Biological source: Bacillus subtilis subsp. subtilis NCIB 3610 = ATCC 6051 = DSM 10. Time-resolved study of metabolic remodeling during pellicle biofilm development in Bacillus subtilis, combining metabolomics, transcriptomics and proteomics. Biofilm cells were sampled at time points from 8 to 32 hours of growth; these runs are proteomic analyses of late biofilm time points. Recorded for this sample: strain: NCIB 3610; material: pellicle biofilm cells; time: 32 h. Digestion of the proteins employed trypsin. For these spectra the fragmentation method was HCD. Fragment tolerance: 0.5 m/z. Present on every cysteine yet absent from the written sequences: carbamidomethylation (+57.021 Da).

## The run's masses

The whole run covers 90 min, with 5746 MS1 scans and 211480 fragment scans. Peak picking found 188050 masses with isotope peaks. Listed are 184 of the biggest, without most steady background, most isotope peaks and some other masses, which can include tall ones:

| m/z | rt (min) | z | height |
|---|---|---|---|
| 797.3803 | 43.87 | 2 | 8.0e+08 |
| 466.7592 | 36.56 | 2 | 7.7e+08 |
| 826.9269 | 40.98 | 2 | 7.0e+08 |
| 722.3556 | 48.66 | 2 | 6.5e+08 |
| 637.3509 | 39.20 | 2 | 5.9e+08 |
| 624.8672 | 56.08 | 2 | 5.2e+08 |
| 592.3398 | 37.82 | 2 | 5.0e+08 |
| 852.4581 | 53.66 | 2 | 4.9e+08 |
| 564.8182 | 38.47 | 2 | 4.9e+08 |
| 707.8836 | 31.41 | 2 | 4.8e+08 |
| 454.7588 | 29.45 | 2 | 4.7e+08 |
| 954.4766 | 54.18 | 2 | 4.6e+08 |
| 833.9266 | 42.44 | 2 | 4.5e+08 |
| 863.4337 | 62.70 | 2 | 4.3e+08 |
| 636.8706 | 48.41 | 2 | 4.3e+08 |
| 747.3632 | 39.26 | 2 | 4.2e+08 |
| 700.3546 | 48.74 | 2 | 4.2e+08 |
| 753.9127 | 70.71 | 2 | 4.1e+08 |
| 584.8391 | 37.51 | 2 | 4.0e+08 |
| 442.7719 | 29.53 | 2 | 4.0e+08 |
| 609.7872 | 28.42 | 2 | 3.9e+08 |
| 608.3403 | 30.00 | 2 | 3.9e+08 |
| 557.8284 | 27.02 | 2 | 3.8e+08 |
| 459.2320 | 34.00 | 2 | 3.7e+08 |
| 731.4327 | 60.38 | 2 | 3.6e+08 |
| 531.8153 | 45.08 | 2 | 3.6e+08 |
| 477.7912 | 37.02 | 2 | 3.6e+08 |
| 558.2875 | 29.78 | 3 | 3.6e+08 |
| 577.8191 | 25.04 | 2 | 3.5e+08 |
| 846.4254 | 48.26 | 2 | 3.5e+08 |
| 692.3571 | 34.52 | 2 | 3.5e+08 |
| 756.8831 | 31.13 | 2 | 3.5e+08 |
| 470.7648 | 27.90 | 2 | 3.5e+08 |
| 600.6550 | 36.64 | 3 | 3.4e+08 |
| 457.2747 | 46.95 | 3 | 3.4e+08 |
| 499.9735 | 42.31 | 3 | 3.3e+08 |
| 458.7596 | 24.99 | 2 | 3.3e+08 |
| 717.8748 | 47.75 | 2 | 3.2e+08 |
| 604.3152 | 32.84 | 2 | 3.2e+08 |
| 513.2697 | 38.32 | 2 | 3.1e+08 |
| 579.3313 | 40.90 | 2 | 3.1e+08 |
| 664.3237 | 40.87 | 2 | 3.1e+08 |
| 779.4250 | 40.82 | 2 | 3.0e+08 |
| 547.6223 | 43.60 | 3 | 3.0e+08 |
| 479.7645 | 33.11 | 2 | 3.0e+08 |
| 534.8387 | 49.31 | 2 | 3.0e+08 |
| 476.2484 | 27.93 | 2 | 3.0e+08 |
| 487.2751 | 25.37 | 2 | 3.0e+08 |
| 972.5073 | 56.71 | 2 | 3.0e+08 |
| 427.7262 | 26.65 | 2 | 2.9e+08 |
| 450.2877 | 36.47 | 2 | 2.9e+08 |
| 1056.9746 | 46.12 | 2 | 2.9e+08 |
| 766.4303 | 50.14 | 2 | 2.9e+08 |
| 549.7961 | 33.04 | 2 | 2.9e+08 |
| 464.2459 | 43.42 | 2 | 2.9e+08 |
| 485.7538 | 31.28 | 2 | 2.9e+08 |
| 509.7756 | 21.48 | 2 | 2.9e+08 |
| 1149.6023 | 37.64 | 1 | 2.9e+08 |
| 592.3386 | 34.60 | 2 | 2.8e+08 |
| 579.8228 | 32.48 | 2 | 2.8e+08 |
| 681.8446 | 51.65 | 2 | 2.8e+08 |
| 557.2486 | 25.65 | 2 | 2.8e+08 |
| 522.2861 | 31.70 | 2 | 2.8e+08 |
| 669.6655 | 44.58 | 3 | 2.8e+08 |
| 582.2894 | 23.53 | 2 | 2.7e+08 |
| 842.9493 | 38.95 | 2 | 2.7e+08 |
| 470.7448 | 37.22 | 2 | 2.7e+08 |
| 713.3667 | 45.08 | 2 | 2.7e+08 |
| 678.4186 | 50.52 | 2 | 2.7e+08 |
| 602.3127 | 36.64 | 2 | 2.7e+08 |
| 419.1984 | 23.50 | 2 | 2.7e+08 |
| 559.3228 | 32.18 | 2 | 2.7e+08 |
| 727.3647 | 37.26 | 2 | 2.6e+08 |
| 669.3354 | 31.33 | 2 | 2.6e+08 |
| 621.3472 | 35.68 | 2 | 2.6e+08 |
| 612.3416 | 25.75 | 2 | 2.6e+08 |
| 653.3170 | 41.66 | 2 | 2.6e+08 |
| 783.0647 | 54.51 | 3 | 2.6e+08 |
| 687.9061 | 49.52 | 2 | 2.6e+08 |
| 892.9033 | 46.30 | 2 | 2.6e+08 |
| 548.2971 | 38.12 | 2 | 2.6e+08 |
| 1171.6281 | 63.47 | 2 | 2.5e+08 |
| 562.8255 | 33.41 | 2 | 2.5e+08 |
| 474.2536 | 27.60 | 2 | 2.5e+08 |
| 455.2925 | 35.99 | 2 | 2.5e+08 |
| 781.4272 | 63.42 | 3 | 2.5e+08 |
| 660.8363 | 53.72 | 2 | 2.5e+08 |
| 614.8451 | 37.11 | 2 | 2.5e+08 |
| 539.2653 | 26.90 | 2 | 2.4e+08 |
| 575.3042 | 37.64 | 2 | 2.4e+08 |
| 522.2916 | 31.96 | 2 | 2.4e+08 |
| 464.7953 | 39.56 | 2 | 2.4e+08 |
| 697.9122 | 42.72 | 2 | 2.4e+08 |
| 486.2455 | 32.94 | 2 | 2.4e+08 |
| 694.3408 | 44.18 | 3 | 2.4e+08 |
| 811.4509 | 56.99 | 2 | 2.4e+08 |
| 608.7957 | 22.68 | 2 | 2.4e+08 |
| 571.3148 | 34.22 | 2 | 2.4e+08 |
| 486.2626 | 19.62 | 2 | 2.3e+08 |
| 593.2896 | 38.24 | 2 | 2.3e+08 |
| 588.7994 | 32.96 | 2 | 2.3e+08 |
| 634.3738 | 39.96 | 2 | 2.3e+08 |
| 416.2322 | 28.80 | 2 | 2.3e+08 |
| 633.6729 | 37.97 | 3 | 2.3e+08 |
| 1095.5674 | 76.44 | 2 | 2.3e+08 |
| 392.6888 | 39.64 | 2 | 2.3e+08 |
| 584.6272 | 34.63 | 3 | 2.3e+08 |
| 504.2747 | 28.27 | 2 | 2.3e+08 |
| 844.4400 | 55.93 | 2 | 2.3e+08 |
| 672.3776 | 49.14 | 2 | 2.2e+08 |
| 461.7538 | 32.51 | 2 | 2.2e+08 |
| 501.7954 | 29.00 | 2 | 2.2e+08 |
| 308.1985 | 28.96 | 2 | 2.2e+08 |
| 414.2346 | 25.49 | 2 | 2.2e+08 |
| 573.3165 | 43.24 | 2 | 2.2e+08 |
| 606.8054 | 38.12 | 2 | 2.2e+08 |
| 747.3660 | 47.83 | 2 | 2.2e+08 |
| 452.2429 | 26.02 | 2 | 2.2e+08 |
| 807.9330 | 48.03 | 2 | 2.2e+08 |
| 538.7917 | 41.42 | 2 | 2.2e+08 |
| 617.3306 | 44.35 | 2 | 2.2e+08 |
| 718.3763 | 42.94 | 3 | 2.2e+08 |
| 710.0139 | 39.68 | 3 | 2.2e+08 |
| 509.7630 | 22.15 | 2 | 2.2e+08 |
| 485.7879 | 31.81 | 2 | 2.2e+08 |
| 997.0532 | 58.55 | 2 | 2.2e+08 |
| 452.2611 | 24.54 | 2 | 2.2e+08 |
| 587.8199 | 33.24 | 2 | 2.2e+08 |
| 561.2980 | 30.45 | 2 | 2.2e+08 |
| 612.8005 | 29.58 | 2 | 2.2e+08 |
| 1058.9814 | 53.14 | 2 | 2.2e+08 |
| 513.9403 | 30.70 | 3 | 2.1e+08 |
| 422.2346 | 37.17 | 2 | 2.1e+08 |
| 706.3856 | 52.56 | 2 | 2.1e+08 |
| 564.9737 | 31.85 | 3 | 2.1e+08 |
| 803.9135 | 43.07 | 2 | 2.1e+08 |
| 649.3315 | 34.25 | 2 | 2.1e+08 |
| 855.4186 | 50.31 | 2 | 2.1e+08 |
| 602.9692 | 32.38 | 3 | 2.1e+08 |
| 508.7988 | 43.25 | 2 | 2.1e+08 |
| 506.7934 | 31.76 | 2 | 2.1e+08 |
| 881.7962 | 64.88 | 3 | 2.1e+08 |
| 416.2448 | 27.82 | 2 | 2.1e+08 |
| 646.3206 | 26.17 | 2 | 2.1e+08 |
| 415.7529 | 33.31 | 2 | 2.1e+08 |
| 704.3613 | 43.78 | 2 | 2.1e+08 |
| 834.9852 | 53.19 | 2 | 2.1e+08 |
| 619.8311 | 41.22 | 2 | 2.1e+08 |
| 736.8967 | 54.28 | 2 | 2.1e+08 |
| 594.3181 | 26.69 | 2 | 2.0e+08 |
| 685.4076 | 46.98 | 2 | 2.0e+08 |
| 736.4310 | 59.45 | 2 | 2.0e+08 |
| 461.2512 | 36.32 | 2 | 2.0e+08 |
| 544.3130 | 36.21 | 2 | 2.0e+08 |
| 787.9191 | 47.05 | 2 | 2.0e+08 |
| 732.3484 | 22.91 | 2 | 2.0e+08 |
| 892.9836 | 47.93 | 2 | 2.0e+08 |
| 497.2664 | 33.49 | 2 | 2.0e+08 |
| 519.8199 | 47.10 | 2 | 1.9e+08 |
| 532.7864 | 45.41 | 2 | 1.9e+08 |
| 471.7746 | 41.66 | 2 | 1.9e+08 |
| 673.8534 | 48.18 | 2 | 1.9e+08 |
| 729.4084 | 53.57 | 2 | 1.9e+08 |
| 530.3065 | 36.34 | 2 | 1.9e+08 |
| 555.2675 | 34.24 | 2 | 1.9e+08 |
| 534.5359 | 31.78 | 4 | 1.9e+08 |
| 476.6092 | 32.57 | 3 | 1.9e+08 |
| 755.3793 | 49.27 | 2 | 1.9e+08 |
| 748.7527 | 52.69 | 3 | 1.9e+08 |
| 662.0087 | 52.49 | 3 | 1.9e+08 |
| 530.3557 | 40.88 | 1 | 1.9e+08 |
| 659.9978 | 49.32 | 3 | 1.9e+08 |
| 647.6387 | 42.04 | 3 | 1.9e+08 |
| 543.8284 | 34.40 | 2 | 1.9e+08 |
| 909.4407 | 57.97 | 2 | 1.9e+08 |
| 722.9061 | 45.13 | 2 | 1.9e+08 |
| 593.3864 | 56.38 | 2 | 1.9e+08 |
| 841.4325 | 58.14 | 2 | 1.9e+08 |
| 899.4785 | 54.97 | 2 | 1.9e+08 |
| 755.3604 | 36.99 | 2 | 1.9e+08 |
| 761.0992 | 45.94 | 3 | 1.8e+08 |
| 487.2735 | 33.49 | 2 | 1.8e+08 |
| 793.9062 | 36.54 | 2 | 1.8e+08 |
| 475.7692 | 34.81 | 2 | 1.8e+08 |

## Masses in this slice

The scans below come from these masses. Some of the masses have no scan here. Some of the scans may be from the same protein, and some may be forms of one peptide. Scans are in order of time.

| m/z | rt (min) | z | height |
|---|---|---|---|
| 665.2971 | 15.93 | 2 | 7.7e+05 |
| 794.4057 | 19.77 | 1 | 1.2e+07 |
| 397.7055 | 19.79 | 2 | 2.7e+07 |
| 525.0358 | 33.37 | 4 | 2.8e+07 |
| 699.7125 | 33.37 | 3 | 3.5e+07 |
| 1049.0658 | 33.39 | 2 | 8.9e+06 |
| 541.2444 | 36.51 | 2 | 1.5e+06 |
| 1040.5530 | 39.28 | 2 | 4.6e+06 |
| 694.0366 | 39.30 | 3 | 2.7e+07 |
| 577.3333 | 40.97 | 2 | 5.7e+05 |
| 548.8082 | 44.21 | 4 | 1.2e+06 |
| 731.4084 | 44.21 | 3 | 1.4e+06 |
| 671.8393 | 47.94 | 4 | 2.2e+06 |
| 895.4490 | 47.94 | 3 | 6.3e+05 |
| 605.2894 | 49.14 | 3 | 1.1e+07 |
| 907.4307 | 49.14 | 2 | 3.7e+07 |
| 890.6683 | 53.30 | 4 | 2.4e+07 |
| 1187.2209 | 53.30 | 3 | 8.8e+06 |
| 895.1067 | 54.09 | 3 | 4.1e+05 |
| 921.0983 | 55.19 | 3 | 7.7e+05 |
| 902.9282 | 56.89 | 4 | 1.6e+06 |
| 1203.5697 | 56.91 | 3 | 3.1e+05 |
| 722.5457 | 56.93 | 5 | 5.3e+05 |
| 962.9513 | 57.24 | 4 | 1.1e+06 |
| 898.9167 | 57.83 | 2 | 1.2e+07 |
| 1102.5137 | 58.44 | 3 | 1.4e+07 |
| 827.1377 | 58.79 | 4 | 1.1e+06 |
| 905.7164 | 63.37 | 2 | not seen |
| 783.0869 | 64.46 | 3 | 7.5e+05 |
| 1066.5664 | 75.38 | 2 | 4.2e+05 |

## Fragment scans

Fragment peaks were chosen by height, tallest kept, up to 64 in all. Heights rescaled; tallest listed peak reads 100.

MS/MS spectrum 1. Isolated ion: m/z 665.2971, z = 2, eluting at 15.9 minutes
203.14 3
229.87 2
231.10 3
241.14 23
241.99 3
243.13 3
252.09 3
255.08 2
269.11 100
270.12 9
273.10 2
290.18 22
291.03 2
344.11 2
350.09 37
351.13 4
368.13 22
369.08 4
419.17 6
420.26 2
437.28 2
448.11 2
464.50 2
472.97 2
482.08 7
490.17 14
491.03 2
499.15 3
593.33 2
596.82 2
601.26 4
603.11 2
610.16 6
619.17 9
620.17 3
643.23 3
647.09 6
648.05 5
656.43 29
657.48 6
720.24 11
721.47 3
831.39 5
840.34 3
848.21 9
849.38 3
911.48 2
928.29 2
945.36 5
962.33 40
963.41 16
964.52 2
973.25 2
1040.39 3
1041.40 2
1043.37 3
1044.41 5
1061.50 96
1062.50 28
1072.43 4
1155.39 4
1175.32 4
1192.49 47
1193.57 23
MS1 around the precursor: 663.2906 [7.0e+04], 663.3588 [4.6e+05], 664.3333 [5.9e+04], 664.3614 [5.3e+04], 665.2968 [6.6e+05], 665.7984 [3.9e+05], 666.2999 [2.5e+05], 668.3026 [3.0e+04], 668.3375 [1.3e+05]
Explained peaks: {"y2": 290.18, "y3": 419.17, "y4": 490.17, "y5": 619.17, "y6": 720.24, "y7": 848.21, "y8": 962.33, "y9": 1061.50, "y10": 1192.49, "y10^2": 596.82, "b2": 269.11, "b3": 368.13, "b4": 482.08, "b5": 610.16, "b7": 840.34, "b9": 1040.39, "b10": 1155.39, "y2-17": 273.10, "y5-18": 601.26, "y7-17": 831.39, "y8-17": 945.36, "y9-18": 1043.37, "y9-17": 1044.41, "b3-18": 350.09, "b5-17": 593.33, "a2": 241.14, "precursor-18^2": 656.43, "b3 iso1": 369.08, "y3 iso1": 420.26, "y4 iso1": 491.03, "y5 iso1": 620.17, "y7 iso1": 849.38, "y8 iso1": 963.41, "y9 iso1": 1062.50, "y10 iso1": 1193.57}
Leading candidate: HMVNQTEAEDR, confident, 99%
From: Group 2 truncated hemoglobin YjbI (yjbI, O31607)

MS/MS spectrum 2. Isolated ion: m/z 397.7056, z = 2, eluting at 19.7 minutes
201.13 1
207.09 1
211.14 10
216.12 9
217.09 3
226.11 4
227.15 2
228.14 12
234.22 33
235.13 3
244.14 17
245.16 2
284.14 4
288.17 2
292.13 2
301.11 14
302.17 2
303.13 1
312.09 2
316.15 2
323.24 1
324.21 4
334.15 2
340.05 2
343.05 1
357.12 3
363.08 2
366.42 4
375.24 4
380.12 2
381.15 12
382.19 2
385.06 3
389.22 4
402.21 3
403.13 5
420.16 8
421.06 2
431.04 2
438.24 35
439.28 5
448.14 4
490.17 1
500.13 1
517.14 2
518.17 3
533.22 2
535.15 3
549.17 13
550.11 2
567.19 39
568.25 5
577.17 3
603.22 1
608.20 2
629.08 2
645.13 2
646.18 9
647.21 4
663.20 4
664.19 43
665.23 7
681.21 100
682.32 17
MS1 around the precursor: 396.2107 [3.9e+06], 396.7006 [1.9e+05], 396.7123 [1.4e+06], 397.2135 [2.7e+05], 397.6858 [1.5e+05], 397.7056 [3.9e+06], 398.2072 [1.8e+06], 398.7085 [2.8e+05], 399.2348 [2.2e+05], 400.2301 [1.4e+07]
Explained peaks: {"y2": 234.22, "y3": 381.15, "y4": 438.24, "y5": 567.19, "y6": 681.21, "b2": 228.14, "b3": 357.12, "y2-18": 216.12, "y4-18": 420.16, "y5-18": 549.17, "y6-18": 663.20, "b2-17": 211.14, "y3 iso1": 382.19, "y4-18 iso1": 421.06, "y4 iso1": 439.28, "y5-18 iso1": 550.11, "y5 iso1": 568.25, "y6 iso1": 682.32}
Leading candidate: INEGFSK, confident, 99%
From: Kanosamine-6-phosphate phosphatase (ntdB, O07565) (or a close relative)

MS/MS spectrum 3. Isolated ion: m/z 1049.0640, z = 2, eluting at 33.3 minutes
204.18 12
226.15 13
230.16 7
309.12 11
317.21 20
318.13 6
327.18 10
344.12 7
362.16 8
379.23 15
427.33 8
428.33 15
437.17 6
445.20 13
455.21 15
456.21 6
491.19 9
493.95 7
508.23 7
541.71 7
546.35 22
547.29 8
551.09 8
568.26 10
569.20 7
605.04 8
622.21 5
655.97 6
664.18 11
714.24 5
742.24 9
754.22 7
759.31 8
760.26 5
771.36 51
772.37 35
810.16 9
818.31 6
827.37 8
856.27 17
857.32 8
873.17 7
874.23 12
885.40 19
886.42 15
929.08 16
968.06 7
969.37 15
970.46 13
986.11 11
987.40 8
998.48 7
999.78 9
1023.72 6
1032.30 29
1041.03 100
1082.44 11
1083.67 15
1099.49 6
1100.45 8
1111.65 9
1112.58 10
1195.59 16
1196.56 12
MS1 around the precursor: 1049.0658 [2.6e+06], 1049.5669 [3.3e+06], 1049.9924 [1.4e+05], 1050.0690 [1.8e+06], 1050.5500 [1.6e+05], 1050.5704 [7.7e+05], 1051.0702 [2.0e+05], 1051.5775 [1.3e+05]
Explained peaks: {"y2": 204.18, "y3": 317.21, "y4": 445.20, "y5": 546.35, "y7": 771.36, "y8": 885.40, "y9": 998.48, "y10": 1111.65, "b3": 379.23, "b4": 508.23, "b5": 622.21, "b6": 759.31, "b9": 1099.49, "y4-18": 427.33, "b3-17": 362.16, "b4-17": 491.19, "b6-17": 742.24, "b7-17": 856.27, "b8-17": 969.37, "b9-17": 1082.44, "b10-17": 1195.59, "precursor-17^2": 1041.03, "y5 iso1": 547.29, "b7-17 iso1": 857.32, "b10-17 iso1": 1196.56}
Leading candidate: QLHENHNILLNPQTQLGK, confident, 99%
From: Kanosamine-6-phosphate phosphatase (ntdB, O07565)

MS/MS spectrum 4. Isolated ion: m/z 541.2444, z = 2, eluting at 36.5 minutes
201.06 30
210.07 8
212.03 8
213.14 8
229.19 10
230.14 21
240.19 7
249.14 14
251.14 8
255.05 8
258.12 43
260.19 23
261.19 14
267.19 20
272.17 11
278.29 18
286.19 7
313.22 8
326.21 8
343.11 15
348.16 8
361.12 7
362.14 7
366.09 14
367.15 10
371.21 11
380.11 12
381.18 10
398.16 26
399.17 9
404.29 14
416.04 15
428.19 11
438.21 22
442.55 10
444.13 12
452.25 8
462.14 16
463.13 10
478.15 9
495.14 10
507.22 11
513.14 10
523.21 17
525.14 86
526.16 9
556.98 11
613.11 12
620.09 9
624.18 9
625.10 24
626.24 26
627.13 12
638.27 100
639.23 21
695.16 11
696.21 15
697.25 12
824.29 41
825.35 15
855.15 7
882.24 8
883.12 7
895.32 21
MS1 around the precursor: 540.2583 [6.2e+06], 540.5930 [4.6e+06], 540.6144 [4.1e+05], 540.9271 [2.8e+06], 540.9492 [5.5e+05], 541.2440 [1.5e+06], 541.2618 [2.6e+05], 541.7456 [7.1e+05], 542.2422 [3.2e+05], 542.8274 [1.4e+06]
Explained peaks: {"y2": 278.29, "y3": 438.21, "y4": 525.14, "y5": 638.27, "y6": 824.29, "y7": 895.32, "b3": 258.12, "b4": 444.13, "y2-18": 260.19, "y4-18": 507.22, "b3-18": 240.19, "b6-18": 626.24, "a3": 230.14, "y4 iso1": 526.16, "b6-18 iso1": 627.13, "y5 iso1": 639.23, "y6 iso1": 825.35}
Leading candidate: ADAWLSCMK, confident, 99%
From: Group 2 truncated hemoglobin YjbI (yjbI, O31607)

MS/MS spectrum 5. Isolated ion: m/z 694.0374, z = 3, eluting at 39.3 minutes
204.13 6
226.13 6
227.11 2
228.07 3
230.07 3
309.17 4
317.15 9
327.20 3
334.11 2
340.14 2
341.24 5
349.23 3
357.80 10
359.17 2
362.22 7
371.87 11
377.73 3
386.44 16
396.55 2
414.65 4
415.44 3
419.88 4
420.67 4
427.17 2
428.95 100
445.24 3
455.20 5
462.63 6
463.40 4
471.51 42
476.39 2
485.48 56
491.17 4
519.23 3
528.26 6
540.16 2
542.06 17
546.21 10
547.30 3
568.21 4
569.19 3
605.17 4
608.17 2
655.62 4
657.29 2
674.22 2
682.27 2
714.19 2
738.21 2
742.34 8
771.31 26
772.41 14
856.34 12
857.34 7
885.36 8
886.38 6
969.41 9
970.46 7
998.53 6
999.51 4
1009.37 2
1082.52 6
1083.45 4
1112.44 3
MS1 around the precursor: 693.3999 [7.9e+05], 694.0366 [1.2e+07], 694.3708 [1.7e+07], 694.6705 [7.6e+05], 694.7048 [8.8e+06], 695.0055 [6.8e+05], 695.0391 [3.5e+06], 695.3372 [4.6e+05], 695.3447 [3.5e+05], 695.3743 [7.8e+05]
Compared with scan 3, the neutral mass is about 17.02 Da lighter. Shared peaks include scan 3's y2, y3, y4, y5, y7, y8 and y9. Moved by the same mass: that scan's b3 to 362.22, b4 to 491.17, b5 to 605.17, b6 to 742.34, b9 to 1082.52.
Explained peaks: {"y2": 204.13, "y3": 317.15, "y4": 445.24, "y5": 546.21, "y7": 771.31, "y7^2": 386.44, "y8": 885.36, "y9": 998.53, "b3": 362.22, "b4": 491.17, "b5": 605.17, "b6": 742.34, "b6^2": 371.87, "b7": 856.34, "b7^2": 428.95, "b8": 969.41, "b8^2": 485.48, "b9": 1082.52, "b9^2": 542.06, "y4-18": 427.17, "y5-18": 528.26, "a3": 334.11, "y7 iso1": 772.41, "b7 iso1": 857.34, "b8 iso1": 970.46, "y9 iso1": 999.51, "b9 iso1": 1083.45}
Leading candidate: [Gln->pyro-Glu]-QLHENHNILLNPQTQLGK, confident, 99%
From: Kanosamine-6-phosphate phosphatase (ntdB, O07565)

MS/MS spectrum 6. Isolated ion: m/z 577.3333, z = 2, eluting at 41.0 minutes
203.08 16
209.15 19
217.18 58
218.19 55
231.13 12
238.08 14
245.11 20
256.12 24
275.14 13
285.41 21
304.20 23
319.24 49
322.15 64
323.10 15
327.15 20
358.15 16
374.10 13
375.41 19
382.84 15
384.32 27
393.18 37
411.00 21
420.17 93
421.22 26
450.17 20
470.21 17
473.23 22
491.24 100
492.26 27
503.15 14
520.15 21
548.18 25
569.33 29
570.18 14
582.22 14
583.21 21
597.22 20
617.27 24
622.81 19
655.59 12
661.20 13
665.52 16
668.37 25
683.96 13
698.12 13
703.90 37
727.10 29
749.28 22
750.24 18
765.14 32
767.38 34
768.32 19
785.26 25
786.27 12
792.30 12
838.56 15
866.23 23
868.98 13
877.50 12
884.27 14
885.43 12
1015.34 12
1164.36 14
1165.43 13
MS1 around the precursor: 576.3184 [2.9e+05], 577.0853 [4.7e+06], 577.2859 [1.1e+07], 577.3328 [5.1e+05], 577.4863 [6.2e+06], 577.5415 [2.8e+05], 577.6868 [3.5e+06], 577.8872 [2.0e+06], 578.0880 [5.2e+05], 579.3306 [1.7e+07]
Explained peaks: none
Leading candidate: not identified

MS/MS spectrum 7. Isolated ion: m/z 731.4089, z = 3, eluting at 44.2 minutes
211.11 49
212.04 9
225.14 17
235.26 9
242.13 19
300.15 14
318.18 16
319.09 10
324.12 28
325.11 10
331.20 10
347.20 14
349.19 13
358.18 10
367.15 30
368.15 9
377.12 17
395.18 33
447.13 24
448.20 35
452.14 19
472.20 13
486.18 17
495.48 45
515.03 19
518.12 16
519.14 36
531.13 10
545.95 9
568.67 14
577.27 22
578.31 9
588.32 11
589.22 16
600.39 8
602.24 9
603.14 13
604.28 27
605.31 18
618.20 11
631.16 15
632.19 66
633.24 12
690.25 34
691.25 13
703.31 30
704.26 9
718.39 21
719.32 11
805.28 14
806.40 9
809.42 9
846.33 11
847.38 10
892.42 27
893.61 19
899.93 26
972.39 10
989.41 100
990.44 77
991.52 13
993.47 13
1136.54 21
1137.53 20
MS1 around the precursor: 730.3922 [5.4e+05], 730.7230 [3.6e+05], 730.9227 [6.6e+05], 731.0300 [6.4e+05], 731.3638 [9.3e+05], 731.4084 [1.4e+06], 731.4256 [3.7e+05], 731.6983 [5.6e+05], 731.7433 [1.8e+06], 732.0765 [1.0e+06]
Explained peaks: {"y3": 347.20, "y5": 577.27, "y6": 690.25, "y7": 805.28, "y8": 892.42, "y9": 989.41, "y9^2": 495.48, "y10": 1136.54, "y10^2": 568.67, "b4": 395.18, "b7": 718.39, "b4-18": 377.12, "a4": 367.15, "y5 iso1": 578.31, "y6 iso1": 691.25, "b7 iso1": 719.32, "y7 iso1": 806.40, "y8 iso1": 893.61, "y9 iso1": 990.44}
Leading candidate: VASHPLLKPIFPSDLTETAR, confident, 99%
From: Group 2 truncated hemoglobin YjbI (yjbI, O31607)

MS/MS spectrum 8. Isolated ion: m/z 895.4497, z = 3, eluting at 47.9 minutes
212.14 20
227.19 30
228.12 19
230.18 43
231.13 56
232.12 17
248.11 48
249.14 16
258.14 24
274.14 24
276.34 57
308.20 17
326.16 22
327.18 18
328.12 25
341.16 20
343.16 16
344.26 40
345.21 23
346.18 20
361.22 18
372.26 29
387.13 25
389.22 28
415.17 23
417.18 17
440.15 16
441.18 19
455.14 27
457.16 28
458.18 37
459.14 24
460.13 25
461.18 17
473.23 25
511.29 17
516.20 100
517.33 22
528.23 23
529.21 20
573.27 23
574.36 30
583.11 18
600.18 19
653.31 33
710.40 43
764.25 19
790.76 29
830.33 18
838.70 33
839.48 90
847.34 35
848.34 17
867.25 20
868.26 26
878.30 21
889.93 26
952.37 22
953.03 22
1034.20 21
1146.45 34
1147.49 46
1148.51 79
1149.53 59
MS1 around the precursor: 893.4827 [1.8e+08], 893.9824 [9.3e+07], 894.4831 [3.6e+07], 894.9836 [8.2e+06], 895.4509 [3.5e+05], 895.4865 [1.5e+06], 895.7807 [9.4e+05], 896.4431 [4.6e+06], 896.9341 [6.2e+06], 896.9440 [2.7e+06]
Explained peaks: {"y4": 516.20, "y5": 653.31, "y6": 710.40, "y7": 847.34, "y14^2": 838.70, "y17^2": 952.37, "y18^2": 1034.20, "y20^2": 1148.51, "b2": 276.34, "b3": 389.22, "b2-18": 258.14, "b3-17": 372.26, "b4-17": 473.23, "b6-17": 764.25, "a2": 248.11, "a3": 361.22, "y13^2 or b14^2": 790.76, "y4 iso1": 517.33, "y7 iso1": 848.34}
Leading candidate: QFLTQYLGGPPLYTEEHGHPMLR, confident, 99%
From: Group 2 truncated hemoglobin YjbI (yjbI, O31607)

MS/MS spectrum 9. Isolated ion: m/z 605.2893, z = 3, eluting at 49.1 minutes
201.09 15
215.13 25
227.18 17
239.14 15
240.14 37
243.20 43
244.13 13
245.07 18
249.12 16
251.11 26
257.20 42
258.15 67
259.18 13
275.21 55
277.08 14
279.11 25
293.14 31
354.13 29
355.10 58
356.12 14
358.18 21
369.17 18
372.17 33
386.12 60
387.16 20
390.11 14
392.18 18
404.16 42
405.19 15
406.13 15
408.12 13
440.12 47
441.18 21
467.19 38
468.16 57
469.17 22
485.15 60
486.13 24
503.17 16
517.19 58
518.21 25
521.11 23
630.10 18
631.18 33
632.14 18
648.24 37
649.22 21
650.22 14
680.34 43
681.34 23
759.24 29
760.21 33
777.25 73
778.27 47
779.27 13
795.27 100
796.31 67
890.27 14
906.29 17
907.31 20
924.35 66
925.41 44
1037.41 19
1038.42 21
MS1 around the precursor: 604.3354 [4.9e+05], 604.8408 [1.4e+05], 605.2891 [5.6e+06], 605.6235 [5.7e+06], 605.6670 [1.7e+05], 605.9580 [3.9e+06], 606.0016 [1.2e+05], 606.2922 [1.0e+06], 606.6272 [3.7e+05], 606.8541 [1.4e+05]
Explained peaks: {"y2": 275.21, "y3": 404.16, "y4": 517.19, "y5": 680.34, "y6": 795.27, "y7": 924.35, "y8": 1037.41, "b3": 372.17, "b4": 485.15, "b5": 648.24, "b6": 777.25, "b7": 890.27, "y7-17": 907.31, "b2-18": 239.14, "b3-18": 354.13, "b3-17": 355.10, "b4-18": 467.19, "b4-17": 468.16, "b5-17": 631.18, "b6-18": 759.24, "b2 or y2-18": 257.20, "b3-17 iso1": 356.12, "y3 iso1": 405.19, "b4-17 iso1": 469.17, "b4 iso1": 486.13, "y4 iso1": 518.21, "b5-17 iso1": 632.14, "y5 iso1": 681.34, "b6 iso1": 778.27, "y7 iso1": 925.41}
Leading candidate: QQDIYELEDYLEQK, confident, 99%
From: Kanosamine-6-phosphate phosphatase (ntdB, O07565)

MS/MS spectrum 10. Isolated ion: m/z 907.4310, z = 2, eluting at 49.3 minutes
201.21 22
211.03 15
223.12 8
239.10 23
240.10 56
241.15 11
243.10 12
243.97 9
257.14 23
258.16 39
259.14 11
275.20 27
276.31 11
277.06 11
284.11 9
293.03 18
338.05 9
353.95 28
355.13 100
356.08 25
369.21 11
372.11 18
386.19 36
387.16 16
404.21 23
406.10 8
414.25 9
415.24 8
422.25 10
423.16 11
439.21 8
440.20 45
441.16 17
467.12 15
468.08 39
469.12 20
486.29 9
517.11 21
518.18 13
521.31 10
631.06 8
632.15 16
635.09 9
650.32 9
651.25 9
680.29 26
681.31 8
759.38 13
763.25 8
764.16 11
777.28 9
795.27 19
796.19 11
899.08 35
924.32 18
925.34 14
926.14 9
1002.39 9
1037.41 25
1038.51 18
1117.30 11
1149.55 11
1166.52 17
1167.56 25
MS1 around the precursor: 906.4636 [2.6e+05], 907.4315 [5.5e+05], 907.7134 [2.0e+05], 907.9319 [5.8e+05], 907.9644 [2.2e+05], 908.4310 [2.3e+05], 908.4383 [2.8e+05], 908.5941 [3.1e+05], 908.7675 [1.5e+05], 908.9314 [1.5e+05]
The same neutral mass as scan 9, in a different charge state and at about the same time. Recurring here: scan 9's b6, y2, y3, y4, y5, y6, y7 and y8.
Explained peaks: {"y2": 275.20, "y3": 404.21, "y4": 517.11, "y5": 680.29, "y6": 795.27, "y7": 924.32, "y8": 1037.41, "y9": 1166.52, "b3": 372.11, "b6": 777.28, "y2-17": 258.16, "y3-18": 386.19, "b2-18": 239.10, "b2-17": 240.10, "b3-18": 353.95, "b3-17": 355.13, "b4-18": 467.12, "b4-17": 468.08, "b6-18": 759.38, "b8-17": 1002.39, "b2 or y2-18": 257.14, "b3-17 iso1": 356.08, "y5 iso1": 681.31, "y6 iso1": 796.19, "y8 iso1": 1038.51}
Leading candidate: QQDIYELEDYLEQK, confident, 99%
From: Kanosamine-6-phosphate phosphatase (ntdB, O07565)

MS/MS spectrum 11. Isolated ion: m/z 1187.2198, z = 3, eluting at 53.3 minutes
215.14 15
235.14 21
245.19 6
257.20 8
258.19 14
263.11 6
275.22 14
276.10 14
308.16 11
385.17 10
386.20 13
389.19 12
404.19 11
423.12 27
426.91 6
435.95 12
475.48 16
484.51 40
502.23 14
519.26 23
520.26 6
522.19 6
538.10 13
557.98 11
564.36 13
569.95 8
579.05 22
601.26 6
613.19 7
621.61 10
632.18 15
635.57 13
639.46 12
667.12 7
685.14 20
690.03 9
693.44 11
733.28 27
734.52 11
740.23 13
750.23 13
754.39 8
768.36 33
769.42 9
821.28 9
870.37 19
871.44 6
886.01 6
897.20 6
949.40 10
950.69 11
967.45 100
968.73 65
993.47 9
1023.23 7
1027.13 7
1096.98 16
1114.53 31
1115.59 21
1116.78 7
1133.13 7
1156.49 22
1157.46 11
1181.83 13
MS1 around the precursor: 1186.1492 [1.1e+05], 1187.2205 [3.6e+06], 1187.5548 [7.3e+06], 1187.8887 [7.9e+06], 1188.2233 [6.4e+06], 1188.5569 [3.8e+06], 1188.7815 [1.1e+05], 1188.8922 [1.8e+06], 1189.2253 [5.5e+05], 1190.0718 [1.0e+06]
Explained peaks: {"y2": 275.22, "y3": 404.19, "y4": 519.26, "y5": 632.18, "y6": 733.28, "y7": 870.37, "y8": 967.45, "y8^2": 484.51, "y9": 1114.53, "y9^2": 557.98, "y10^2": 639.46, "y11^2": 690.03, "y12^2": 754.39, "y16^2": 1023.23, "b2": 215.14, "b5": 502.23, "b7": 768.36, "b9": 993.47, "b10": 1156.49, "b10^2": 579.05, "b11^2": 635.57, "b17^2": 1027.13, "y2-18": 257.20, "y8-18": 949.40, "b6-18": 613.19, "b4-18 or b7^2": 385.17, "y4 iso1": 520.26, "b7 iso1": 769.42, "y7 iso1": 871.44, "y9 iso1": 1115.59, "b10 iso1": 1157.46}
Leading candidate: TLSTVEHPQYIVFCDFDETYFPHTIDEQK, confident, 99%
From: Kanosamine-6-phosphate phosphatase (ntdB, O07565)

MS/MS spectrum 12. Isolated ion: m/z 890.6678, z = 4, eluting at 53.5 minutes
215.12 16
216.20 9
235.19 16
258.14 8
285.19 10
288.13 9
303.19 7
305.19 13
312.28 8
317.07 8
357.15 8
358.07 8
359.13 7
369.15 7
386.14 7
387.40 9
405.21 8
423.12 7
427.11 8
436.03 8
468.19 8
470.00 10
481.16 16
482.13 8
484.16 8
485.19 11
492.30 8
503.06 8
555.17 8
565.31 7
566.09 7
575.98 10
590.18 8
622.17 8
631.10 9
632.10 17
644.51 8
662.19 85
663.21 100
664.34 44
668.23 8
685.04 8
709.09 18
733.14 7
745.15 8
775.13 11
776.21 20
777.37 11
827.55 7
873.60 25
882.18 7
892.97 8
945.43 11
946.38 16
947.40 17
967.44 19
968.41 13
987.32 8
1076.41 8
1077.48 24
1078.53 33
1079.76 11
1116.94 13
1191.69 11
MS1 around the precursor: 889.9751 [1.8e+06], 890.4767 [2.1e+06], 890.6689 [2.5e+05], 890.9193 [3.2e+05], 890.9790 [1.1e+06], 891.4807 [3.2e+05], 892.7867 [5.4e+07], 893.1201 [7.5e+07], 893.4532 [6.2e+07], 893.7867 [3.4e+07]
The same neutral mass as scan 11, at another charge and at about the same time. The peaks in common include that scan's b2, y5 and y8.
Explained peaks: {"y5": 632.10, "y8": 967.44, "b2": 215.12, "b6": 631.10, "b12^2": 685.04, "y2-17": 258.14, "y8 iso1": 968.41}
Leading candidate: TLSTVEHPQYIVFCDFDETYFPHTIDEQK, fairly confident, 90%
From: Kanosamine-6-phosphate phosphatase (ntdB, O07565)

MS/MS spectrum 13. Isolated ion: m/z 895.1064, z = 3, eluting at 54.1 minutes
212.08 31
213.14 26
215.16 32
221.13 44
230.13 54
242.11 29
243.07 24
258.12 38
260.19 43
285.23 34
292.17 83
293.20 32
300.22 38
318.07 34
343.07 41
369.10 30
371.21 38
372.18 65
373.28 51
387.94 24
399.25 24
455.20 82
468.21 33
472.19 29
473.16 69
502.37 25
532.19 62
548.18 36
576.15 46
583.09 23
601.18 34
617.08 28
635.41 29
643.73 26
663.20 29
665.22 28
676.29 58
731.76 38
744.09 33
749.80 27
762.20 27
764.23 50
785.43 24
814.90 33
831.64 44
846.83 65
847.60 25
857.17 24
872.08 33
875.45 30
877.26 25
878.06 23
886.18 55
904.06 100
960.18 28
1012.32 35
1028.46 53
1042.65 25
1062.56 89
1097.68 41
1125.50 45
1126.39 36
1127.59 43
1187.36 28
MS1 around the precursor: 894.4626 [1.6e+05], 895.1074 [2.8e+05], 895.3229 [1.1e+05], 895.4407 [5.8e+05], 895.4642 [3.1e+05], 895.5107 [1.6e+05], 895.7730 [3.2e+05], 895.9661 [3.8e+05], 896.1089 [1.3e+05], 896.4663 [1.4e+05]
Explained peaks: {"y4": 532.19, "y12^2": 749.80, "y15^2": 875.45, "y16^2": 904.06, "y17^2": 960.18, "b3": 372.18, "b4": 473.16, "b5": 601.18, "b6": 764.23, "b7": 877.26, "b20^2": 1125.50, "b2-17": 242.11, "b5-18": 583.09, "y14^2 or b15^2": 846.83}
Leading candidate: [Gln->pyro-Glu]-QFLTQYLGGPPLYTEEHGHPM[Oxidation]LR, fairly confident, 90%
From: Group 2 truncated hemoglobin YjbI (yjbI, O31607)

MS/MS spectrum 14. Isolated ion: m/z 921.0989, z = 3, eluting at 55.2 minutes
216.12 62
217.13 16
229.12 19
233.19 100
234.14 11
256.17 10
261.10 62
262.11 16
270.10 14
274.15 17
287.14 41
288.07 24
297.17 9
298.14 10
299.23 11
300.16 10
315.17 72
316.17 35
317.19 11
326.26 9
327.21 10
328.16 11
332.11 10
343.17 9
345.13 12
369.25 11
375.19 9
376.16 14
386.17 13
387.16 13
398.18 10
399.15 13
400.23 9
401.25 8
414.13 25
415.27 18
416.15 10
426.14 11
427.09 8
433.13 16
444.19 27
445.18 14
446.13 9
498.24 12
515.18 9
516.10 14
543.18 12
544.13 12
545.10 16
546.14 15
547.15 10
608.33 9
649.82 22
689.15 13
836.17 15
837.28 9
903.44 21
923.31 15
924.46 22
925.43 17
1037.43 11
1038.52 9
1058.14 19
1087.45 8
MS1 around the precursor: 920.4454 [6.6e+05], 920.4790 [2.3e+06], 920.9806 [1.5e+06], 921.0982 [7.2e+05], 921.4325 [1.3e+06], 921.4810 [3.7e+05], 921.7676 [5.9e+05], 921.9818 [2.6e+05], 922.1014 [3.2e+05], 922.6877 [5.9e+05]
Explained peaks: {"y3": 376.16, "y6": 689.15, "y7": 836.17, "y9": 1087.45, "y18^2": 1058.14, "b3": 332.11, "a2": 233.19, "y2 or b2": 261.10, "y7 iso1": 837.28}
Leading candidate: FIASDLGTEITYFSEHNFGQQDNK, leaning, 80%; alternatively none of these, doubtful, 20%
From: Kanosamine-6-phosphate phosphatase (ntdB, O07565), if the peptide is right

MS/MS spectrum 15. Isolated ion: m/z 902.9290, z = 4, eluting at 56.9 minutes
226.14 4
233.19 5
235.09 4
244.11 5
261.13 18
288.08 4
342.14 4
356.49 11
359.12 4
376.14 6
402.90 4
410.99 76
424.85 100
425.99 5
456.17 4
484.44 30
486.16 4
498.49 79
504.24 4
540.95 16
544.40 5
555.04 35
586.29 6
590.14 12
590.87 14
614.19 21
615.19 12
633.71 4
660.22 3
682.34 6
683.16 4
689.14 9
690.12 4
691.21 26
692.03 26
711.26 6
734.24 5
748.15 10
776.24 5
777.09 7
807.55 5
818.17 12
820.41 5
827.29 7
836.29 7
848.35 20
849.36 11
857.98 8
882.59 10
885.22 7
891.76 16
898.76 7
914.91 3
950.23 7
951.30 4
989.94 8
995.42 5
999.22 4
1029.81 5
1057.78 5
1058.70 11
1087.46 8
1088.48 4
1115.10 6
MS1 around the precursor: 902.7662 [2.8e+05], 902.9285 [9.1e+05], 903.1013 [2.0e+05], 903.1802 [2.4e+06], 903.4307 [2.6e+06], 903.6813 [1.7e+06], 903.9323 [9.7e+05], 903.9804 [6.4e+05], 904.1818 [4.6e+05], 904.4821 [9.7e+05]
Explained peaks: {"y2": 261.13, "y3": 376.14, "y4": 504.24, "y6": 689.14, "y7": 836.29, "y9": 1087.46, "b5": 711.26, "b5^2": 356.49, "b6": 848.35, "b6^2": 424.85, "b7": 995.42, "b7^2": 498.49, "b8^2": 555.04, "b9^2": 590.14, "b10^2": 633.71, "b11^2": 691.21, "b12^2": 748.15, "b15^2": 891.76, "y2-17": 244.11, "y3-17": 359.12, "y4-18": 486.16, "b15-18^2": 882.59, "a4": 586.29, "a6": 820.41, "b4 or y5-18": 614.19, "y6 iso1": 690.12, "b6 iso1": 849.36, "y9 iso1": 1088.48}
Leading candidate: FRYFPHFIASDLGTEITYFSEHNFGQQDNK, confident, 99%
From: Kanosamine-6-phosphate phosphatase (ntdB, O07565)

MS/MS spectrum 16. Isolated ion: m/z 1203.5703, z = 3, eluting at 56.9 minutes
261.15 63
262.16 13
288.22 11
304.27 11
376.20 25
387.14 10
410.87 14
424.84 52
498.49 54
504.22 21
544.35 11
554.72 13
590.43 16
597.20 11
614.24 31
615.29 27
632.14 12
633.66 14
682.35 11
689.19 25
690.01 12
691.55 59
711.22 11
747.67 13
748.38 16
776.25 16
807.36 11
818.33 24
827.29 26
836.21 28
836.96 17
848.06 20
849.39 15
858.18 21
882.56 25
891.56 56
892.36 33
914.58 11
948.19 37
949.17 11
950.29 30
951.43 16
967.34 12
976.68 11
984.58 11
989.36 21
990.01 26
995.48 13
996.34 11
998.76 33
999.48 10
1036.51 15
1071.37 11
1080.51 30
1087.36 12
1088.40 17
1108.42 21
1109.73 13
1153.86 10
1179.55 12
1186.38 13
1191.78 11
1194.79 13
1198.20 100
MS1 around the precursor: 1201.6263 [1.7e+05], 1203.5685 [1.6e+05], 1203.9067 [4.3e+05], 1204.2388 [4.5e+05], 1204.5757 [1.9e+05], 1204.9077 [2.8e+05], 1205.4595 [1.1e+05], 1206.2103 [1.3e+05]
The same neutral mass as scan 15, at another charge and at about the same time. Shared peaks include scan 15's b12^2, b15^2, y2, y3, y4, y6, y7 and y9.
Explained peaks: {"y2": 261.15, "y3": 376.20, "y4": 504.22, "y5": 632.14, "y6": 689.19, "y7": 836.21, "y8": 950.29, "y9": 1087.36, "y9^2": 544.35, "y13^2": 807.36, "y15^2": 914.58, "b4": 614.24, "b5": 711.22, "b6^2": 424.84, "b7": 995.48, "b7^2": 498.49, "b8": 1108.42, "b8^2": 554.72, "b9": 1179.55, "b9^2": 590.43, "b10^2": 633.66, "b11^2": 691.55, "b12^2": 747.67, "b15^2": 891.56, "b16^2": 948.19, "b17^2": 998.76, "b18^2": 1080.51, "b4-17": 597.20, "b15-18^2": 882.56, "y6 iso1": 690.01, "y8 iso1": 951.43}
Leading candidate: FRYFPHFIASDLGTEITYFSEHNFGQQDNK, confident, 99%
From: Kanosamine-6-phosphate phosphatase (ntdB, O07565)

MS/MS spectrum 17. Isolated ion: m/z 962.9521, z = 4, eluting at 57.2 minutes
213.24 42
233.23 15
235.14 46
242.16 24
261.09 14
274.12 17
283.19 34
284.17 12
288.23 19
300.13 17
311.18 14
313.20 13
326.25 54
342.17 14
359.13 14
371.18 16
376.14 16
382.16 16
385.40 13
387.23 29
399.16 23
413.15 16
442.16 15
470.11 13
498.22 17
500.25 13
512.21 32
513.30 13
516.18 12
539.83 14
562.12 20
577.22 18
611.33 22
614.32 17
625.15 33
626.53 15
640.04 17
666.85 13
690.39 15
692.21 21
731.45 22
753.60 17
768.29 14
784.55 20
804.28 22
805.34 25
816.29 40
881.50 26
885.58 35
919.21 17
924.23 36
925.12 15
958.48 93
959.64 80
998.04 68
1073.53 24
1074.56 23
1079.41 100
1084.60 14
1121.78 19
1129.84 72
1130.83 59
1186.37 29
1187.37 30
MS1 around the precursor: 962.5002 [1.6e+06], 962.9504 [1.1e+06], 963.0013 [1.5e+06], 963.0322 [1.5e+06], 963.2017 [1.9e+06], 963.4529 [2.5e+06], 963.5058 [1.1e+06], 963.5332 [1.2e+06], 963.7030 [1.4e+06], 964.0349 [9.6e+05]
Explained peaks: {"y3": 376.14, "y4": 562.12, "y5": 690.39, "y6": 804.28, "y17^2": 1079.41, "y18^2": 1129.84, "y18^3": 753.60, "y19^2": 1186.37, "b2": 311.18, "b5": 692.21, "b6": 805.34, "b9^2": 539.83, "b11^2": 625.15, "y3-17": 359.13, "a2": 283.19, "precursor-18^4": 958.48}
Leading candidate: YFPHFIASDLGTEITYFSEHNFGQQDNKWNSR, confident, 99%
From: Kanosamine-6-phosphate phosphatase (ntdB, O07565)

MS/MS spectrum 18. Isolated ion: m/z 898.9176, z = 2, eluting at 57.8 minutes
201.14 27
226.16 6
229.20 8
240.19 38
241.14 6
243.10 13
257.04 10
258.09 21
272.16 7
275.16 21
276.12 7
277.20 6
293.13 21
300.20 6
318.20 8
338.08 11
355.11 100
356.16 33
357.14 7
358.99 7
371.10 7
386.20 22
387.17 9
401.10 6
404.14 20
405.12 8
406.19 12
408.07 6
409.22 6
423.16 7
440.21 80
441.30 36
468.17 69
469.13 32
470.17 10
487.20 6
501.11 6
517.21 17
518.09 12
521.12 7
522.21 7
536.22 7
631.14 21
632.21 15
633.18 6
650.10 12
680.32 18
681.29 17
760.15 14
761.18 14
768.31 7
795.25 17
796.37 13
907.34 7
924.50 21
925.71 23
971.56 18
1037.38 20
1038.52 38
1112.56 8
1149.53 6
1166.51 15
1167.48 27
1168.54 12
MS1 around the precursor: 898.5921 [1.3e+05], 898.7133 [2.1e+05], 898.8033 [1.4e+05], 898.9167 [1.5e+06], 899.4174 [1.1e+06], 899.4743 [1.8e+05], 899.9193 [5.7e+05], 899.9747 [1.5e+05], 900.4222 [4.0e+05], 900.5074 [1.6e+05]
Against scan 9, this peptide measures about 17.03 Da lighter. Shared peaks include that scan's y2, y3, y4, y5, y6, y7 and y8. Moved by the same mass: that scan's b3 to 355.11, b4 to 468.17, b5 to 631.14, b6 to 760.15.
Explained peaks: {"y2": 275.16, "y3": 404.14, "y4": 517.21, "y5": 680.32, "y6": 795.25, "y7": 924.50, "y8": 1037.38, "y9": 1166.51, "b2": 240.19, "b3": 355.11, "b4": 468.17, "b5": 631.14, "b6": 760.15, "y2-18": 257.04, "y2-17": 258.09, "y3-18": 386.20, "y7-17": 907.34, "y9-17": 1149.53, "b3-17": 338.08, "a4": 440.21, "b3 iso1": 356.16, "y3 iso1": 405.12}
Leading candidate: [Gln->pyro-Glu]-QQDIYELEDYLEQK, confident, 99%
From: Kanosamine-6-phosphate phosphatase (ntdB, O07565)

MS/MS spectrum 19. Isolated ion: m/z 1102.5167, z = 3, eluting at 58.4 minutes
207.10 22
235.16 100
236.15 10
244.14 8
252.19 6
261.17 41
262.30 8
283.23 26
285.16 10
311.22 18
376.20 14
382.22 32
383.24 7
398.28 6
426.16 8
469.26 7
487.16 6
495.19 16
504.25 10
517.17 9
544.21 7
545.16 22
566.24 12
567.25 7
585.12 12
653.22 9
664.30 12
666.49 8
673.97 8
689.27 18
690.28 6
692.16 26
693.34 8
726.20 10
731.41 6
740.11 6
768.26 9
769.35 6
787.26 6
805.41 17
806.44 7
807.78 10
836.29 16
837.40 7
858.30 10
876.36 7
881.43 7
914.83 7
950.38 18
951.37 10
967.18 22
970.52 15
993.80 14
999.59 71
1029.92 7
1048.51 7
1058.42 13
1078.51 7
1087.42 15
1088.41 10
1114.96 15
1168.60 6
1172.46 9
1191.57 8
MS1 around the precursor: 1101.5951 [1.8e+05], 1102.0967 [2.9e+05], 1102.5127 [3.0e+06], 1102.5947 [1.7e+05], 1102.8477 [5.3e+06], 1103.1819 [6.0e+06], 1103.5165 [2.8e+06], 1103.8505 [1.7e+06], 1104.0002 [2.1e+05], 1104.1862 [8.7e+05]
Relative to scan 15, this peptide measures about 303.16 Da lighter. Shared peaks include scan 15's y2, y3, y4, y6, y7 and y9. Moved by the same mass: that scan's b6 to 545.16 (b4 here), b7 to 692.16 (b5 here).
Explained peaks: {"y2": 261.17, "y3": 376.20, "y4": 504.25, "y6": 689.27, "y7": 836.29, "y8": 950.38, "y9": 1087.42, "y9^2": 544.21, "y16^3": 653.22, "y18^2": 1058.42, "y19^2": 1114.96, "y20^2": 1172.46, "y26^3": 999.59, "b2": 311.22, "b4": 545.16, "b5": 692.16, "b6": 805.41, "b7": 876.36, "b9": 1078.51, "b10": 1191.57, "y2-17": 244.14, "y4-17": 487.16, "a2": 283.23, "a4": 517.17, "a5": 664.30, "b7-18 or y14^2": 858.30, "y6 iso1": 690.28, "b5 iso1": 693.34, "b6 iso1": 806.44, "y7 iso1": 837.40, "y8 iso1": 951.37, "y9 iso1": 1088.41}
Leading candidate: YFPHFIASDLGTEITYFSEHNFGQQDNK, confident, 99%
From: Kanosamine-6-phosphate phosphatase (ntdB, O07565)

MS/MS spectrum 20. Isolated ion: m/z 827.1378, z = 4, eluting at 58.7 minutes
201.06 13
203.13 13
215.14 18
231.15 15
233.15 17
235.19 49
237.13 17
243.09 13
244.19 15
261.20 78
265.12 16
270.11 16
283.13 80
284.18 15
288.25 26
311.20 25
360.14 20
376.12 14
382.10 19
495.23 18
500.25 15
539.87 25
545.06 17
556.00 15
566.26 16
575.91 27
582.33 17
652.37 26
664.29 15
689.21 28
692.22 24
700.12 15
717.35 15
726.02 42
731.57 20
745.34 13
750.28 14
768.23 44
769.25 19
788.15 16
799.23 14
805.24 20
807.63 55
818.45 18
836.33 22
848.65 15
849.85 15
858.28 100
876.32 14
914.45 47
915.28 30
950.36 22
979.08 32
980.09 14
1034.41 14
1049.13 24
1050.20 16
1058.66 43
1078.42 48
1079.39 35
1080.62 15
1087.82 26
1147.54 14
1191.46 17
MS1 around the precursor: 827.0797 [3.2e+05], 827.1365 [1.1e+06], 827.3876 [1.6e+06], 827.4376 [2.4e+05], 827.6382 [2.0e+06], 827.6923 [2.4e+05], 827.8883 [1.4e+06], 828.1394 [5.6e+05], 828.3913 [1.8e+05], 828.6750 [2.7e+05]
The same neutral mass as scan 19, at another charge and at about the same time. Recurring here: scan 19's b7, b9, b10, y2, y3, y6, y7 and y8.
Explained peaks: {"y2": 261.20, "y3": 376.12, "y6": 689.21, "y7": 836.33, "y8": 950.36, "y11^2": 652.37, "y12^2": 726.02, "y13^2": 807.63, "y14^2": 858.28, "y15^2": 914.45, "y16^2": 979.08, "b2": 311.20, "b5": 692.22, "b6": 805.24, "b7": 876.32, "b9": 1078.42, "b9^2": 539.87, "b10": 1191.46, "y2-18": 243.09, "a2": 283.13, "a5": 664.29, "b9 iso1": 1079.39}
Leading candidate: YFPHFIASDLGTEITYFSEHNFGQQDNK, confident, 99%
From: Kanosamine-6-phosphate phosphatase (ntdB, O07565)

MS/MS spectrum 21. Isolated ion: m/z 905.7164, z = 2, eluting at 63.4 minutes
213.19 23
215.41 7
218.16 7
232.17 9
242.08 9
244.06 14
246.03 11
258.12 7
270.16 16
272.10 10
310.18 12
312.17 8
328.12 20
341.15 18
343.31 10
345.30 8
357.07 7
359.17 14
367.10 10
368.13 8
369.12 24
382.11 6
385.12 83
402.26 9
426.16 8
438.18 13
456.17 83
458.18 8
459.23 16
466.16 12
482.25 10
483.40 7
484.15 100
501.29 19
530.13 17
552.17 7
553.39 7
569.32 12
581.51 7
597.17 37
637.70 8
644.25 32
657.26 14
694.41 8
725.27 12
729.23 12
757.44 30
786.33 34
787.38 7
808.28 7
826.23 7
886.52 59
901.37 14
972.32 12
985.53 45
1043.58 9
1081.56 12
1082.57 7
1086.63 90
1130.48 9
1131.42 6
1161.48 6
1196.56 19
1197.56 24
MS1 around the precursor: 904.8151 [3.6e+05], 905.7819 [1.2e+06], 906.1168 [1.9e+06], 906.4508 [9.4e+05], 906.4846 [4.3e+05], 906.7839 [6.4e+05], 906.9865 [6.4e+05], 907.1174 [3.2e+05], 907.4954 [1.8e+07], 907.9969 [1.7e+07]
Explained peaks: none
Leading candidate: not identified

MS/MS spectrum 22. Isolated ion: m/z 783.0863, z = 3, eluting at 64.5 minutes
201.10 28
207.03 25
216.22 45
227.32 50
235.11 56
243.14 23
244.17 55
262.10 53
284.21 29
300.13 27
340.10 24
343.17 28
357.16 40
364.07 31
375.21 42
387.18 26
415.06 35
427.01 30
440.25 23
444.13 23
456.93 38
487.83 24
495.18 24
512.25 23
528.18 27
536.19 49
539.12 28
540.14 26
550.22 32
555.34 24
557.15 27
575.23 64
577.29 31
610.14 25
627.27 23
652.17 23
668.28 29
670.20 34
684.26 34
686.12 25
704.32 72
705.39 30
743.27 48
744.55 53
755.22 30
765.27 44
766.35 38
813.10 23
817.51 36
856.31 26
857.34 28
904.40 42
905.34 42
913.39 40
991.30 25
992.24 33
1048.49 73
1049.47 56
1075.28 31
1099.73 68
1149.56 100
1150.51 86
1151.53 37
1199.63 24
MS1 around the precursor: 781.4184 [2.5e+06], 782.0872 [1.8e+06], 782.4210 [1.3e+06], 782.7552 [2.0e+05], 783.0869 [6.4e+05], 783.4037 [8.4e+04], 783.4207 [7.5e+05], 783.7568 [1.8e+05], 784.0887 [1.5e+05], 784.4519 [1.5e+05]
Explained peaks: {"y2": 262.10, "y3": 375.21, "y6": 704.32, "y7": 817.51, "y8": 904.40, "y9": 991.30, "y10": 1048.49, "y11": 1149.56, "b2": 216.22, "b7": 743.27, "b8": 856.31, "b9": 913.39, "b10^2": 550.22, "y5 or y11^2": 575.23, "y6 iso1": 705.39, "y10 iso1": 1049.47, "y11 iso1": 1150.51}
Leading candidate: SKDGELIIGWVTGSSIESILDK, tentative, 50%; alternatively SKDGELIIGWVTGSSIESIIDK, tentative, 50%
From: Kanosamine-6-phosphate phosphatase (ntdB, O07565)

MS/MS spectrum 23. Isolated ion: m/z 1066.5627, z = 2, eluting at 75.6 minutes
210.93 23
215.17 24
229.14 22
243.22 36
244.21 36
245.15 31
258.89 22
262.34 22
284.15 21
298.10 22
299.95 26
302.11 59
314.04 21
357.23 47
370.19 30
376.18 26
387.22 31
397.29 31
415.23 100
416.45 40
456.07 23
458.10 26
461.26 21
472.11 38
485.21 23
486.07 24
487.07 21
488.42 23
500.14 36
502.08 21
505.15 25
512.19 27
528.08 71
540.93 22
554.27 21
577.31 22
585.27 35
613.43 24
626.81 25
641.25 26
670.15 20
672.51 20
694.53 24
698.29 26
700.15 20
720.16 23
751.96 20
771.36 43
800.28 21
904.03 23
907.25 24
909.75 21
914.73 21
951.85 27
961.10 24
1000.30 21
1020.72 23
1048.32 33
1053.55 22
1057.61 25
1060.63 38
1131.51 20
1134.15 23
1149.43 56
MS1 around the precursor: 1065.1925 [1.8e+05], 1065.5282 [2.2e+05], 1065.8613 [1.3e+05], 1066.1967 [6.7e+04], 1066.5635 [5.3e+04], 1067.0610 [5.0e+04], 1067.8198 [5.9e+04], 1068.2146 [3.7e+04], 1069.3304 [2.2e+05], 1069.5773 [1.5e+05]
Explained peaks: {"y4": 488.42, "y10": 1048.32, "y11": 1149.43, "b3": 302.11, "b4": 415.23, "b5": 528.08, "b6": 641.25, "b7": 698.29, "y7-17": 800.28, "y11-18": 1131.51, "a5": 500.14, "a7": 670.15, "precursor-18^2": 1057.61}
Leading candidate: DGELIIGWVTGSSIESILDK, tentative, 50%; alternatively DGELIIGWVTGSSIESIIDK, tentative, 50%
From: Kanosamine-6-phosphate phosphatase (ntdB, O07565)

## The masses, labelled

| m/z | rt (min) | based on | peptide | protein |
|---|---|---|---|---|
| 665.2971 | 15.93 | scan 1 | HMVNQTEAEDR | yjbI |
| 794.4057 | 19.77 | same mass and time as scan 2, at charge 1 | INEGFSK | ntdB (or a close relative) |
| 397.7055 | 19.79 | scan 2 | INEGFSK | ntdB (or a close relative) |
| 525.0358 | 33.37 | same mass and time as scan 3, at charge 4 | QLHENHNILLNPQTQLGK | ntdB |
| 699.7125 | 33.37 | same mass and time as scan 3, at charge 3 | QLHENHNILLNPQTQLGK | ntdB |
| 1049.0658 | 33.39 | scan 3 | QLHENHNILLNPQTQLGK | ntdB |
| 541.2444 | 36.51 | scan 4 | ADAWLSCMK | yjbI |
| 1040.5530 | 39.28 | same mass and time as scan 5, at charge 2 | [Gln->pyro-Glu]-QLHENHNILLNPQTQLGK | ntdB |
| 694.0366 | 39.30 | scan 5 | [Gln->pyro-Glu]-QLHENHNILLNPQTQLGK | ntdB |
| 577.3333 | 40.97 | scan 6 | not assigned | - |
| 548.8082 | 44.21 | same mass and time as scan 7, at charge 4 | VASHPLLKPIFPSDLTETAR | yjbI |
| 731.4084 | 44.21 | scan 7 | VASHPLLKPIFPSDLTETAR | yjbI |
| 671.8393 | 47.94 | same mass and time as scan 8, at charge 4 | QFLTQYLGGPPLYTEEHGHPMLR | yjbI |
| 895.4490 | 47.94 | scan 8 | QFLTQYLGGPPLYTEEHGHPMLR | yjbI |
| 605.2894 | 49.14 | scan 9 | QQDIYELEDYLEQK | ntdB |
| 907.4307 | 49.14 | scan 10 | QQDIYELEDYLEQK | ntdB |
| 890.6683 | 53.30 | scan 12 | TLSTVEHPQYIVFCDFDETYFPHTIDEQK | ntdB |
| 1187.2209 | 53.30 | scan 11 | TLSTVEHPQYIVFCDFDETYFPHTIDEQK | ntdB |
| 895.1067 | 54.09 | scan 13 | [Gln->pyro-Glu]-QFLTQYLGGPPLYTEEHGHPM[Oxidation]LR | yjbI |
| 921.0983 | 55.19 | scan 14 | FIASDLGTEITYFSEHNFGQQDNK (uncertain) | ntdB, if the peptide is right |
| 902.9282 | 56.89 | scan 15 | FRYFPHFIASDLGTEITYFSEHNFGQQDNK | ntdB |
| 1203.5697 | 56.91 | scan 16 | FRYFPHFIASDLGTEITYFSEHNFGQQDNK | ntdB |
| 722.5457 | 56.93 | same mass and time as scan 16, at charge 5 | FRYFPHFIASDLGTEITYFSEHNFGQQDNK | ntdB |
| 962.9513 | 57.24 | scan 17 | YFPHFIASDLGTEITYFSEHNFGQQDNKWNSR | ntdB |
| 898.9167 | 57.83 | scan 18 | [Gln->pyro-Glu]-QQDIYELEDYLEQK | ntdB |
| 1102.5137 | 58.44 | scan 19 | YFPHFIASDLGTEITYFSEHNFGQQDNK | ntdB |
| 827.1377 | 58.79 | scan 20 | YFPHFIASDLGTEITYFSEHNFGQQDNK | ntdB |
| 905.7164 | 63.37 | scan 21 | not assigned | - |
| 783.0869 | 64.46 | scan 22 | SKDGELIIGWVTGSSIESILDK (I or L uncertain) | ntdB |
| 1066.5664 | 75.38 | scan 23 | DGELIIGWVTGSSIESILDK (I or L uncertain) | ntdB |

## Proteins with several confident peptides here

- Scans 1, 4, 7, 8 and 13: 4 peptides of Group 2 truncated hemoglobin YjbI (yjbI, O31607). These scans cover residues 28-47, 51-73, 86-94 and 120-130 of its 132 residues.
- Scans 2, 3, 5, 9, 10, 11, 12, 15, 16, 17, 18, 19, 20, 22 and 23: 9 peptides of Kanosamine-6-phosphate phosphatase (ntdB, O07565). These scans cover residues 11-75, 81-121 and 130-147 of its 282 residues. 1 of the peptides could also come from a close relative. Scan 14 may belong here too.